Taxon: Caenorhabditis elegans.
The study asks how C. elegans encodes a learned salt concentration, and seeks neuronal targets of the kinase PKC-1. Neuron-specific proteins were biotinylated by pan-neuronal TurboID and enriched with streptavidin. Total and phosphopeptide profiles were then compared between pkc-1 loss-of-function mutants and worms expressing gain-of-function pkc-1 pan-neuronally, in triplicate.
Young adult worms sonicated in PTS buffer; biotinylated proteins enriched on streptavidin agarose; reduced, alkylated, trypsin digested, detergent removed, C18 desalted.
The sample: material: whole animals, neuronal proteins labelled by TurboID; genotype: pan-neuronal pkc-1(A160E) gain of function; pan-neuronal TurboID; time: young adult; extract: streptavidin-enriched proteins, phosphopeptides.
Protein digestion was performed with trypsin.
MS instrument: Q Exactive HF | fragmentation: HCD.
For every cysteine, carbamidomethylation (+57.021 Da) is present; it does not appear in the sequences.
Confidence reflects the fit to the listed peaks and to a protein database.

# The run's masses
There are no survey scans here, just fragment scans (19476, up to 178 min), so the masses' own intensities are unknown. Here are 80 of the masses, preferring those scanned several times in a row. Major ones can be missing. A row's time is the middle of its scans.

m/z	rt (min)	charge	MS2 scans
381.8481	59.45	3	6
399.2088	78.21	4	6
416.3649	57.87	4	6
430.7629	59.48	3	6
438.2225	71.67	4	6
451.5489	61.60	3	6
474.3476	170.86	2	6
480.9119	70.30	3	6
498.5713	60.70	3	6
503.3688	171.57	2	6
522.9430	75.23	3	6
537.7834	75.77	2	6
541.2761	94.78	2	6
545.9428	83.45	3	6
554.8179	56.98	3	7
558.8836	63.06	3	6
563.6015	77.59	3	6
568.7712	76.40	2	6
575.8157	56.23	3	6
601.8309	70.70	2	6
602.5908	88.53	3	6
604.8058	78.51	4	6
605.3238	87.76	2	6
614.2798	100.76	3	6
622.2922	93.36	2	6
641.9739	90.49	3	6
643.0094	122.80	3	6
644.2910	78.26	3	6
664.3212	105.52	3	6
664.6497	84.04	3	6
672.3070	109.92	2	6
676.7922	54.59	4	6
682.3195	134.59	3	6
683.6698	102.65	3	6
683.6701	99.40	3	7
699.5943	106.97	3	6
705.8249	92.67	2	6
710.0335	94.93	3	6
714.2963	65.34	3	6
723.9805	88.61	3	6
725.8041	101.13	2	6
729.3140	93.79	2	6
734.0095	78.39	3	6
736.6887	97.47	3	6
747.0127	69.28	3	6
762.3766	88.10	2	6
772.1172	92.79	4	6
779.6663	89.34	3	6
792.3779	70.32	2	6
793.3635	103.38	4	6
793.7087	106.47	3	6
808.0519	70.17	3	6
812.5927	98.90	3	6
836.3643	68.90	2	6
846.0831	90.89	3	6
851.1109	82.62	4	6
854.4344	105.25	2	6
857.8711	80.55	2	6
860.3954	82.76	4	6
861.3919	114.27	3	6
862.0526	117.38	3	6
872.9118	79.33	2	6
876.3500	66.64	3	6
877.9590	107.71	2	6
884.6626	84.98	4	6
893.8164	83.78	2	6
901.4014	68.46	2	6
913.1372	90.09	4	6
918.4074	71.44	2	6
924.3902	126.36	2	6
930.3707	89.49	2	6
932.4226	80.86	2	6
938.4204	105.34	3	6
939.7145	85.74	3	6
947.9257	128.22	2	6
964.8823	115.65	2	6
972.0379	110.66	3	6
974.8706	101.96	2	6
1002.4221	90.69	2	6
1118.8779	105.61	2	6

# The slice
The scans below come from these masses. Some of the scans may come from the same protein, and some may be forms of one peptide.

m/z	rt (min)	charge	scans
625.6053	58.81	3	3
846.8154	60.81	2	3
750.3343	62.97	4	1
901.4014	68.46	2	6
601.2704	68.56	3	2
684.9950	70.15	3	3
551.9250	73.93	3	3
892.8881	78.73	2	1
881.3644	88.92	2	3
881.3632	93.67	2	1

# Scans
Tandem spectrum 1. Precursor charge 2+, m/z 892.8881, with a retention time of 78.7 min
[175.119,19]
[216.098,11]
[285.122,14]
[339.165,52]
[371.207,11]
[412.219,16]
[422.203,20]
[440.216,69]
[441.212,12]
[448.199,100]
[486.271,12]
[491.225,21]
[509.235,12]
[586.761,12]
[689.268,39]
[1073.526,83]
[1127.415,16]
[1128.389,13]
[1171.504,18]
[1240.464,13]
Peak identities: 175.119 -> y1, 216.098 -> int(NT), 339.165 -> b3, 412.219 -> a4, 422.203 -> b4-H2O, 440.216 -> b4, 486.271 -> y4-H3PO4, 509.235 -> b5-H2O, 1073.526 -> y10-H3PO4, 1171.504 -> y10
Best candidate: [-17.0265]-QLNTSSPSTSSQS[+79.9663]LER
Probability: 0.50
Other possibilities: [-17.0265]-QLNTSSPSTSS[+79.9663]QSLER (prob. 0.15); [-17.0265]-QLNTSSPSTS[+79.9663]SQSLER (prob. 0.10); [-17.0265]-QLNTSSPS[+79.9663]TSSQSLER (prob. 0.05); other (prob. 0.20)
The peaks do not settle the modification site.

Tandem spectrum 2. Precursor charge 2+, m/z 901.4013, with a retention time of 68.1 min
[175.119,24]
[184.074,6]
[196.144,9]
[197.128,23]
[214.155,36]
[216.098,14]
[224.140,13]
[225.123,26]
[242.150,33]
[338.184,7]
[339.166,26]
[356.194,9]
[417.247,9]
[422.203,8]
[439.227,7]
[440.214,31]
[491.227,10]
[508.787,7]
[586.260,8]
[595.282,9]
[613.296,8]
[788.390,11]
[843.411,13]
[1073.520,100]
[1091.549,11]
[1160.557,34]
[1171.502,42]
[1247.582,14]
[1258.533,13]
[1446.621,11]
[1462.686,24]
Peak identities: 175.119 -> y1, 214.155 -> a2, 216.098 -> int(NT), 224.140 -> b2-H2O, 225.123 -> b2-NH3, 242.150 -> b2, 338.184 -> b3-H2O, 339.166 -> b3-NH3, 356.194 -> b3, 417.247 -> y3, 439.227 -> b4-H2O, 440.214 -> b4-NH3, 586.260 -> y10^2, 613.296 -> b6-H2O, 788.390 -> y7-H3PO4, 1073.520 -> y10-H3PO4, 1160.557 -> y11-H3PO4, 1171.502 -> y10, 1247.582 -> y12-H3PO4, 1258.533 -> y11, 1446.621 -> y13, 1462.686 -> y14-H3PO4
Best candidate: QLNTSSPSTSSQS[+79.9663]LER
Probability: 0.35
Other possibilities: QLNTSSPSTSS[+79.9663]QSLER (prob. 0.30); QLNTSSPSTS[+79.9663]SQSLER (prob. 0.25)
The peaks do not settle the modification site.

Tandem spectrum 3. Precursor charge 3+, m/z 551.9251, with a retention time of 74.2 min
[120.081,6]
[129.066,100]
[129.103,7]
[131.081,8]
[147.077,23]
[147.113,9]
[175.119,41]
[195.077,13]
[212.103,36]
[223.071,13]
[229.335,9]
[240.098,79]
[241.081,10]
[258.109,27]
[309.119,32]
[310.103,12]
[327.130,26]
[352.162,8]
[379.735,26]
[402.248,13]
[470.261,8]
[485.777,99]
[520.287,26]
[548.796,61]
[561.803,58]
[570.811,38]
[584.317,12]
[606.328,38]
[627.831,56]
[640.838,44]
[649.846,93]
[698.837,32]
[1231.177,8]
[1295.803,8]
Peak identities: 175.119 -> y1, 240.098 -> b2-H2O, 241.081 -> b2-NH3, 258.109 -> b2, 327.130 -> b3-H2O, 379.735 -> y6^2, 402.248 -> y3, 485.777 -> y8^2, 520.287 -> y9-H3PO4^2, 570.811 -> y10-H3PO4^2, 606.328 -> y11-H3PO4^2, 649.846 -> y12-H3PO4^2, 698.837 -> y12^2
Best candidate: EQSATS[+79.9663]PDRSLLNR
Probability: 0.98
Other possibilities: n/a

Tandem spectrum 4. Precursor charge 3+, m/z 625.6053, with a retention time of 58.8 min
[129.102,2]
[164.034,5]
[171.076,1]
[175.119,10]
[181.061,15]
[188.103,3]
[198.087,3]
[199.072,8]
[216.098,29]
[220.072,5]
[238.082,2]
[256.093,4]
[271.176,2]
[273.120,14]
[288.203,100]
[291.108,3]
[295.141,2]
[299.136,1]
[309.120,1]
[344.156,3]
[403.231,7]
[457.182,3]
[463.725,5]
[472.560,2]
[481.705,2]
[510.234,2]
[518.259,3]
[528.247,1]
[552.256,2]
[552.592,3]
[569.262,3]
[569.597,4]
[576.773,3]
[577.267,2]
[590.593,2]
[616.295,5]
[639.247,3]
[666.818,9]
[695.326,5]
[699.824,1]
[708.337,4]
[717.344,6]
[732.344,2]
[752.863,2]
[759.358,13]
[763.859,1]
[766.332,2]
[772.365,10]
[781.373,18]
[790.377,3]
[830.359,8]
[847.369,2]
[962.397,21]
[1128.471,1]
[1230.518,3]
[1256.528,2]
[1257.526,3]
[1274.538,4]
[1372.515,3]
Peak identities: 175.119 -> y1, 188.103 -> a2, 198.087 -> b2-H2O, 199.072 -> b2-NH3, 216.098 -> b2, 256.093 -> b3-NH3, 271.176 -> y2-NH3, 273.120 -> b3, 288.203 -> y2, 344.156 -> b4, 403.231 -> y3, 463.725 -> y7^2, 518.259 -> y4, 528.247 -> y8^2, 576.773 -> y9^2, 616.295 -> y10-H2O^2, 666.818 -> y11-H3PO4^2, 717.344 -> y12-H3PO4^2, 732.344 -> int(PPEHRD), 752.863 -> y13-H3PO4^2, 766.332 -> y12^2, 772.365 -> y6-NH3, 781.373 -> y14-H3PO4^2, 830.359 -> y14^2
Best candidate: SQGATT[+79.9663]PPEHRDDDIR
Probability: 0.98
Other possibilities: n/a

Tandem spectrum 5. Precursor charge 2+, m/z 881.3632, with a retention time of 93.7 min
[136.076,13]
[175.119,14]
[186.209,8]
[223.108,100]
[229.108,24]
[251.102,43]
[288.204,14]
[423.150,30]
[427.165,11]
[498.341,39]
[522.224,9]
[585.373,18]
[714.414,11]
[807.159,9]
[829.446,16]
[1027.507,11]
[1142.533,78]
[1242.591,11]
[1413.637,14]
Peak identities: 136.076 -> imm(Y), 175.119 -> y1, 223.108 -> a2, 251.102 -> b2, 288.204 -> y2, 423.150 -> b4, 498.341 -> y4, 522.224 -> b5, 585.373 -> y5, 714.414 -> y6, 829.446 -> y7, 1027.507 -> y9-H3PO4, 1142.533 -> y10-H3PO4, 1413.637 -> y13-H3PO4
Best candidate: SYGDVDS[+79.9663]EDESPILR
Probability: 0.99
Other possibilities: n/a

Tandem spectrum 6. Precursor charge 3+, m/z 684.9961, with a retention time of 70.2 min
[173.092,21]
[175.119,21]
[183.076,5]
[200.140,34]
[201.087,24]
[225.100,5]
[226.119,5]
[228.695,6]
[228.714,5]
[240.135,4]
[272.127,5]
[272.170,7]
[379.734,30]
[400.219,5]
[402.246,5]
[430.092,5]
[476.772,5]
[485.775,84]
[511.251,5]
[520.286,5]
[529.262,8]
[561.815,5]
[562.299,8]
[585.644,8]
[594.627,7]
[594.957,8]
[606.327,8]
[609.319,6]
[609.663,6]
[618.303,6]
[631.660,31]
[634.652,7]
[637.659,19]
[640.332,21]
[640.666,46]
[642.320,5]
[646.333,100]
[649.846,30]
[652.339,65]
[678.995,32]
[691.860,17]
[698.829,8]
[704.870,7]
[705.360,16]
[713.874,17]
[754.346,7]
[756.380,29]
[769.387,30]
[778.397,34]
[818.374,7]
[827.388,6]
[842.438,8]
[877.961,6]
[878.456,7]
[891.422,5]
Compared with scan 3, the neutral mass is about 399.21 Da heavier. Recurring here: that scan's y1, y3, y6^2, y8^2 and y12^2.
Peak identities: 173.092 -> a2, 175.119 -> y1, 183.076 -> b2-H2O, 200.140 -> int(AK), 201.087 -> b2, 272.127 -> b3, 379.734 -> y6^2, 400.219 -> b4, 402.246 -> y3, 476.772 -> y8-H2O^2, 485.775 -> y8^2, 511.251 -> b5-H2O, 520.286 -> y9-H3PO4^2, 529.262 -> b5, 594.627 -> y15^3, 594.957 -> y15^3 M+1, 606.327 -> y11-H3PO4^2, 618.303 -> y16^3, 649.846 -> y12-H3PO4^2, 652.339 -> p-H3PO4^3, 678.995 -> p-H2O^3, 698.829 -> y12^2, 713.874 -> y13-H3PO4^2, 754.346 -> y13-NH3^2, 778.397 -> y14-H3PO4^2, 818.374 -> y14-H2O^2, 827.388 -> y14^2, 842.438 -> y15-H3PO4^2, 877.961 -> y16-H3PO4^2, 878.456 -> y16-H3PO4^2 M+1, 891.422 -> y15^2
Best candidate: EAAKEQSATS[+79.9663]PDRSLLNR
Probability: 0.95
Other possibilities: n/a

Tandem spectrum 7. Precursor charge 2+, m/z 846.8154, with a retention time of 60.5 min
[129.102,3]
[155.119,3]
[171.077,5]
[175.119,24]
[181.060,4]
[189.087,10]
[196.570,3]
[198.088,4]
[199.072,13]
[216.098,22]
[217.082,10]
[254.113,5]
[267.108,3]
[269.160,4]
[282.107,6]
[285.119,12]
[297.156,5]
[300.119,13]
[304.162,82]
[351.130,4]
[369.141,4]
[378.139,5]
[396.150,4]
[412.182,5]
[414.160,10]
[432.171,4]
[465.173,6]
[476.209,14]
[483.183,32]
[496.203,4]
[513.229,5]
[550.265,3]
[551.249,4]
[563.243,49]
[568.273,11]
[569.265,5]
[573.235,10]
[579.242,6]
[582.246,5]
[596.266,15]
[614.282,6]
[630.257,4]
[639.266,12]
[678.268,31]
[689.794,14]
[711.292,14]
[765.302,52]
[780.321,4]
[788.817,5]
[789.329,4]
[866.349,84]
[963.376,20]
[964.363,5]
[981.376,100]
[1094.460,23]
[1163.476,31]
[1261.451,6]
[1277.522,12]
Peak identities: 175.119 -> y1, 189.087 -> a2, 198.088 -> int(TN-H2O), 199.072 -> b2-H2O, 216.098 -> int(TN), 217.082 -> b2, 300.119 -> b3-H2O, 304.162 -> y2, 414.160 -> b4-H2O, 432.171 -> b4, 476.209 -> y4, 563.243 -> y5, 582.246 -> y11-H3PO4^2, 614.282 -> b6-H3PO4, 639.266 -> y12-H3PO4^2, 678.268 -> y6, 689.794 -> y13-H3PO4^2, 765.302 -> y7, 866.349 -> y8, 981.376 -> y9, 1094.460 -> y10, 1163.476 -> y11-H3PO4, 1261.451 -> y11, 1277.522 -> y12-H3PO4
Best candidate: ESTNS[+79.9663]LDTSDSGDER
Probability: 0.99
Other possibilities: n/a

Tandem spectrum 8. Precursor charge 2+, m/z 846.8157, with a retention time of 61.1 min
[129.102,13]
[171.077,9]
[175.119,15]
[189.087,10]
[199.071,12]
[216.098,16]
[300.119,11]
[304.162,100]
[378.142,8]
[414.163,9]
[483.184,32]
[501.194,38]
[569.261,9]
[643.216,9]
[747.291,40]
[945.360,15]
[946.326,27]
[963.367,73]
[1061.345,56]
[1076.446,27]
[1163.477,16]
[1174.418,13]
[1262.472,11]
Peak identities: 175.119 -> y1, 189.087 -> a2, 199.071 -> b2-H2O, 216.098 -> int(TN), 300.119 -> b3-H2O, 304.162 -> y2, 414.163 -> b4-H2O, 501.194 -> b5-H2O, 643.216 -> y5, 747.291 -> y7-H3PO4, 946.326 -> y8, 963.367 -> y9-H3PO4, 1061.345 -> y9, 1076.446 -> y10-H3PO4, 1163.477 -> y11-H3PO4, 1174.418 -> y10
Best candidate: ESTNSLDTSDS[+79.9663]GDER
Probability: 0.85
Other possibilities: ESTNSLDTS[+79.9663]DSGDER (prob. 0.10)
The peaks do not settle the modification site.

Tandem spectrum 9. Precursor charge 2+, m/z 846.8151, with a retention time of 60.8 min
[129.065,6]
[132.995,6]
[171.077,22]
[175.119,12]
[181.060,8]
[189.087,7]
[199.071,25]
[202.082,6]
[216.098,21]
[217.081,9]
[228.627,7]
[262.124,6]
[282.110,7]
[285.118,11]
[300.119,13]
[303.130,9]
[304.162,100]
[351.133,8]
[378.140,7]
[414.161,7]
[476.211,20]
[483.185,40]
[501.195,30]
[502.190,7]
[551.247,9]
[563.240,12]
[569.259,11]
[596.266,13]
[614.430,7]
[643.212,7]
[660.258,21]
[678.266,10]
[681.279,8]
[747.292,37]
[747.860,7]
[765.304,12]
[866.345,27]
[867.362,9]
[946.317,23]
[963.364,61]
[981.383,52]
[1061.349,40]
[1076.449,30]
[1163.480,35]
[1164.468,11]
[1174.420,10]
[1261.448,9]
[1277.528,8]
Peak identities: 175.119 -> y1, 189.087 -> a2, 199.071 -> b2-H2O, 202.082 -> int(NS), 216.098 -> int(TN), 217.081 -> b2, 285.118 -> int(STN-H2O), 300.119 -> b3-H2O, 303.130 -> int(STN), 304.162 -> y2, 414.161 -> b4-H2O, 476.211 -> y4, 501.195 -> b5-H2O, 563.240 -> y5, 660.258 -> y6-H2O, 678.266 -> y6, 747.292 -> y7-H2O, 765.304 -> y7, 946.317 -> y8, 963.364 -> y9-H3PO4, 1061.349 -> y9, 1076.449 -> y10-H3PO4, 1163.480 -> y11-H3PO4, 1174.420 -> y10, 1261.448 -> y11, 1277.528 -> y12-H3PO4
Best candidate: ESTNSLDT[+79.9663]SDSGDER
Probability: 0.50
Other possibilities: ESTNSLDTS[+79.9663]DSGDER (prob. 0.45)
The peaks do not settle the modification site.

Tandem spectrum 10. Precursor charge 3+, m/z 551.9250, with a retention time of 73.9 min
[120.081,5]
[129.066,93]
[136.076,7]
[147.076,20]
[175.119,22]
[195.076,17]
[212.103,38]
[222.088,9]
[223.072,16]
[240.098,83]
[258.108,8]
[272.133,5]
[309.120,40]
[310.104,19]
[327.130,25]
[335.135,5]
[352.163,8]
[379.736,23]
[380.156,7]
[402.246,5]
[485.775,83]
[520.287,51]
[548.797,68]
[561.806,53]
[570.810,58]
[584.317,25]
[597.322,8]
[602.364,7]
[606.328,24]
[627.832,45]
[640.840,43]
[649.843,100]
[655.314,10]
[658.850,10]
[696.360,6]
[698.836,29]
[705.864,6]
The same precursor as scan 3 and at about the same time. The peaks in common include scan 3's b2, y1, y3, y6^2, y8^2 and y12^2.
Peak identities: 175.119 -> y1, 240.098 -> b2-H2O, 258.108 -> b2, 272.133 -> y2-NH3, 327.130 -> b3-H2O, 379.736 -> y6^2, 402.246 -> y3, 485.775 -> y8^2, 520.287 -> y9-H3PO4^2, 570.810 -> y10-H3PO4^2, 602.364 -> y5, 606.328 -> y11-H3PO4^2, 649.843 -> y12-H3PO4^2, 655.314 -> y11^2, 698.836 -> y12^2
Best candidate: EQSATS[+79.9663]PDRSLLNR
Probability: 0.98
Other possibilities: n/a

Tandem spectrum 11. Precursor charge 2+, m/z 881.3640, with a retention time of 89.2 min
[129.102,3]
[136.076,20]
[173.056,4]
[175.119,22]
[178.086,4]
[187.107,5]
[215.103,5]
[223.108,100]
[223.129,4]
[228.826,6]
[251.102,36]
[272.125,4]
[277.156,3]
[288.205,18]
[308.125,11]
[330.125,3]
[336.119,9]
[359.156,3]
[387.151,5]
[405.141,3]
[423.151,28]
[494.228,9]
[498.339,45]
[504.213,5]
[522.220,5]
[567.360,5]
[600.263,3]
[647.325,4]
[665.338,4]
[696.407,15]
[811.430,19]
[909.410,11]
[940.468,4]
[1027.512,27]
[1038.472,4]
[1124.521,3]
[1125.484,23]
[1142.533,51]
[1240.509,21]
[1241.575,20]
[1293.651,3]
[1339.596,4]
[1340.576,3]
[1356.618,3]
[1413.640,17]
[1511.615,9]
The same precursor as scan 5, but 4 min earlier. A modification may sit on another residue here, which would move the fragments between the two sites. Recurring here: that scan's b2, b4, b5, y1, y2 and y4.
Peak identities: 136.076 -> imm(Y), 173.056 -> int(GD), 175.119 -> y1, 187.107 -> int(DV-CO), 215.103 -> int(DV), 223.108 -> a2, 251.102 -> b2, 272.125 -> int(GDV), 288.205 -> y2, 308.125 -> b3, 336.119 -> int(YGD), 387.151 -> int(GDVD), 405.141 -> b4-H2O, 423.151 -> b4, 494.228 -> a5, 498.339 -> y4, 504.213 -> b5-H2O, 522.220 -> b5, 567.360 -> y5-H3PO4, 647.325 -> y5-H2O, 665.338 -> y5, 696.407 -> y6-H3PO4, 811.430 -> y7-H3PO4, 909.410 -> y7, 940.468 -> y8-H3PO4, 1027.512 -> y9-H3PO4, 1125.484 -> y9, 1142.533 -> y10-H3PO4, 1240.509 -> y10, 1356.618 -> y12-H3PO4, 1413.640 -> y13-H3PO4, 1511.615 -> y13
Best candidate: SYGDVDSEDES[+79.9663]PILR
Probability: 0.99
Other possibilities: n/a

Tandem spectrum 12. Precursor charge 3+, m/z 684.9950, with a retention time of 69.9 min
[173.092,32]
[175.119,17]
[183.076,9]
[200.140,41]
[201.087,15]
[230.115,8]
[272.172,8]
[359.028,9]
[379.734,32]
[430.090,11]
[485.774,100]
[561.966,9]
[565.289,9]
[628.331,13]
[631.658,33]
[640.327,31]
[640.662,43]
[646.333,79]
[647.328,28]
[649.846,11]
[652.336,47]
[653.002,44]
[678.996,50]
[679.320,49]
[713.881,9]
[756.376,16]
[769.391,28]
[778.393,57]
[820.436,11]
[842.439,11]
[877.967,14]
Same precursor as scan 6 and at about the same time. The peaks in common include that scan's b2, y1, y6^2 and y8^2.
Peak identities: 173.092 -> a2, 175.119 -> y1, 183.076 -> b2-H2O, 200.140 -> int(AK), 201.087 -> b2, 379.734 -> y6^2, 485.774 -> y8^2, 649.846 -> y12-H3PO4^2, 652.336 -> p-H3PO4^3, 678.996 -> p-H2O^3, 679.320 -> p-NH3^3, 713.881 -> y13-H3PO4^2, 778.393 -> y14-H3PO4^2, 842.439 -> y15-H3PO4^2, 877.967 -> y16-H3PO4^2
Best candidate: EAAKEQSATS[+79.9663]PDRSLLNR
Probability: 0.65
Other possibilities: EAAKEQS[+79.9663]ATSPDRSLLNR (prob. 0.15); EAAKEQSAT[+79.9663]SPDRSLLNR (prob. 0.05)
The peaks do not settle the modification site.

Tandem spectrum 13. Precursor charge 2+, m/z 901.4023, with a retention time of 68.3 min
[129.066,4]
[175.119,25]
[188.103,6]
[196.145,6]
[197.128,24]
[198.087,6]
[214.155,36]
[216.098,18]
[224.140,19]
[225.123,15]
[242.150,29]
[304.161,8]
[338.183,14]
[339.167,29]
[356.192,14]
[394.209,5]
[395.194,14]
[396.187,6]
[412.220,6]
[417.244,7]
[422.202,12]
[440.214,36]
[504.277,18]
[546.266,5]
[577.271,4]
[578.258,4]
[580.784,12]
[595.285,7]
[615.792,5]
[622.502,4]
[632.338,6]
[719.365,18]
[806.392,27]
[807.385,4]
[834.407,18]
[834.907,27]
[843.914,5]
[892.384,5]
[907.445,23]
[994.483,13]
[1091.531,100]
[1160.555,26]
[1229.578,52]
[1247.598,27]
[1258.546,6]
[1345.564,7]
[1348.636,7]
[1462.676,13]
Peak identities: 175.119 -> y1, 188.103 -> int(NT-CO), 198.087 -> int(NT-H2O), 214.155 -> a2, 216.098 -> int(NT), 224.140 -> b2-H2O, 225.123 -> b2-NH3, 242.150 -> b2, 304.161 -> y2, 338.183 -> b3-H2O, 339.167 -> b3-NH3, 356.192 -> b3, 417.244 -> y3, 440.214 -> b4-NH3, 504.277 -> y4, 546.266 -> y10^2, 580.784 -> y11-H3PO4^2, 632.338 -> y5, 719.365 -> y6, 806.392 -> y7, 892.384 -> p-H2O^2, 907.445 -> y8, 994.483 -> y9, 1091.531 -> y10, 1160.555 -> y11-H3PO4, 1247.598 -> y12-H3PO4, 1258.546 -> y11, 1345.564 -> y12, 1348.636 -> y13-H3PO4, 1462.676 -> y14-H3PO4
Best candidate: QLNTSS[+79.9663]PSTSSQSLER
Probability: 0.99
Other possibilities: n/a

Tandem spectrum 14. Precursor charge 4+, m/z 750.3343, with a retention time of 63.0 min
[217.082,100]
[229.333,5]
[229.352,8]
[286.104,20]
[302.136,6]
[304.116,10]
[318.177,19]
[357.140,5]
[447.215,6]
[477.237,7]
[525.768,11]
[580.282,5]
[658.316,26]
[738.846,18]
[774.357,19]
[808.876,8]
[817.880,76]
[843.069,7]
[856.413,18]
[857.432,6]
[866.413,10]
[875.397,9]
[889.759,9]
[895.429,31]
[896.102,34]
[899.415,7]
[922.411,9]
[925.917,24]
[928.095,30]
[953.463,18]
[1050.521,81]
Peak identities: 217.082 -> b2, 286.104 -> b3-H2O, 304.116 -> b3, 318.177 -> y3, 357.140 -> b4-H2O, 447.215 -> y4, 477.237 -> y9^2, 525.768 -> y10^2, 658.316 -> y6, 738.846 -> y14-NH3^2, 856.413 -> y8, 875.397 -> y23^3, 925.917 -> b17-H3PO4^2, 928.095 -> y25^3, 953.463 -> y9, 1050.521 -> y10
Best candidate: SESATT[+79.9663]DRPDVEHRGETPPPTPNEGNK
Probability: 0.30
Other possibilities: SES[+79.9663]ATTDRPDVEHRGETPPPTPNEGNK (prob. 0.25); SESAT[+79.9663]TDRPDVEHRGETPPPTPNEGNK (prob. 0.15); SESATTDRPDVEHRGET[+79.9663]PPPTPNEGNK (prob. 0.15)
The peaks do not settle the modification site.

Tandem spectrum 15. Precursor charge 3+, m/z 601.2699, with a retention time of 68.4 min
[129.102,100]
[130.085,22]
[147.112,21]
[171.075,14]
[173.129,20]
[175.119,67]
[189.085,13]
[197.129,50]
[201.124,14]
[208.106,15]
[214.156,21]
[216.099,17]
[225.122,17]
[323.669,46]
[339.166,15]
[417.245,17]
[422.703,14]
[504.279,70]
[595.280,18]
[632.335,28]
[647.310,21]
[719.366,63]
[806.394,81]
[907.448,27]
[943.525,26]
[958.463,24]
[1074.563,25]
The same neutral mass as scan 13, in a different charge state and at about the same time. Recurring here: that scan's y1, y3, y4, y5, y6, y7 and y8.
Peak identities: 171.075 -> int(TS-H2O), 173.129 -> int(SL-CO), 175.119 -> y1, 189.085 -> int(TS), 201.124 -> int(SL), 214.156 -> a2, 216.099 -> int(NT), 225.122 -> b2-NH3, 339.166 -> b3-NH3, 417.245 -> y3, 504.279 -> y4, 632.335 -> y5, 719.366 -> y6, 806.394 -> y7, 907.448 -> y8
Best candidate: QLNTSS[+79.9663]PSTSSQSLER
Probability: 0.65
Other possibilities: QLNTS[+79.9663]SPSTSSQSLER (prob. 0.15); QLNTSSPS[+79.9663]TSSQSLER (prob. 0.05); other (prob. 0.15)
The peaks do not settle the modification site.

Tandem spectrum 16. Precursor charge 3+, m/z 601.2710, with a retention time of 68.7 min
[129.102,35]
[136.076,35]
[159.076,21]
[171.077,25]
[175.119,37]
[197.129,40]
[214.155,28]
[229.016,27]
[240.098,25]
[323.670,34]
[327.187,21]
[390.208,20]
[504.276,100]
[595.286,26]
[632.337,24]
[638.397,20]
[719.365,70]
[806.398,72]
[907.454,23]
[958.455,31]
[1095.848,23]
The same neutral mass as scan 13, in a different charge state and at about the same time. Recurring here: scan 13's y1, y4, y5, y6, y7 and y8.
Peak identities: 175.119 -> y1, 214.155 -> a2, 504.276 -> y4, 632.337 -> y5, 719.365 -> y6, 806.398 -> y7, 907.454 -> y8
Best candidate: QLNTSS[+79.9663]PSTSSQSLER
Probability: 0.60
Other possibilities: QLNTS[+79.9663]SPSTSSQSLER (prob. 0.15); QLNT[+79.9663]SSPSTSSQSLER (prob. 0.05); QLNTSSPS[+79.9663]TSSQSLER (prob. 0.05)
The peaks do not settle the modification site.

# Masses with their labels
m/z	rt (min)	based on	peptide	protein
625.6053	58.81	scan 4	SQGATT[+79.9663]PPEHRDDDIR	dnj-25
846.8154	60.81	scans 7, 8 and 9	ESTNS[+79.9663]LDTSDSGDER	tom-1
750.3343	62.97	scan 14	SESATT[+79.9663]DRPDVEHRGETPPPTPNEGNK (site uncertain)	tom-1
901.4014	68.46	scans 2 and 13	QLNTSS[+79.9663]PSTSSQSLER	tom-1
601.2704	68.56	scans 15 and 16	QLNTSS[+79.9663]PSTSSQSLER (site uncertain)	tom-1
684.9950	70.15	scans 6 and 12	EAAKEQSATS[+79.9663]PDRSLLNR	tom-1
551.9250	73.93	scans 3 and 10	EQSATS[+79.9663]PDRSLLNR	tom-1
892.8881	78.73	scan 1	[-17.0265]-QLNTSSPSTSSQS[+79.9663]LER (site uncertain)	tom-1
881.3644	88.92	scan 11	SYGDVDSEDES[+79.9663]PILR	dnj-25
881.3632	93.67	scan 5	SYGDVDS[+79.9663]EDESPILR	dnj-25

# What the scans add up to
- Scans 1, 2, 3, 6, 7, 8, 9, 10, 12, 13, 14, 15 and 16: 5 peptides of Lethal giant larvae homologue 2 domain-containing protein (tom-1, A0A0K3ATN9). These scans cover residues 557-571, 751-777, 845-860 and 962-979 of its 1255 residues.
- Scans 4, 5 and 11: 2 peptides of J domain-containing protein (dnj-25, A0A486WXP9). These scans cover residues 52-67 and 381-395 of its 786 residues.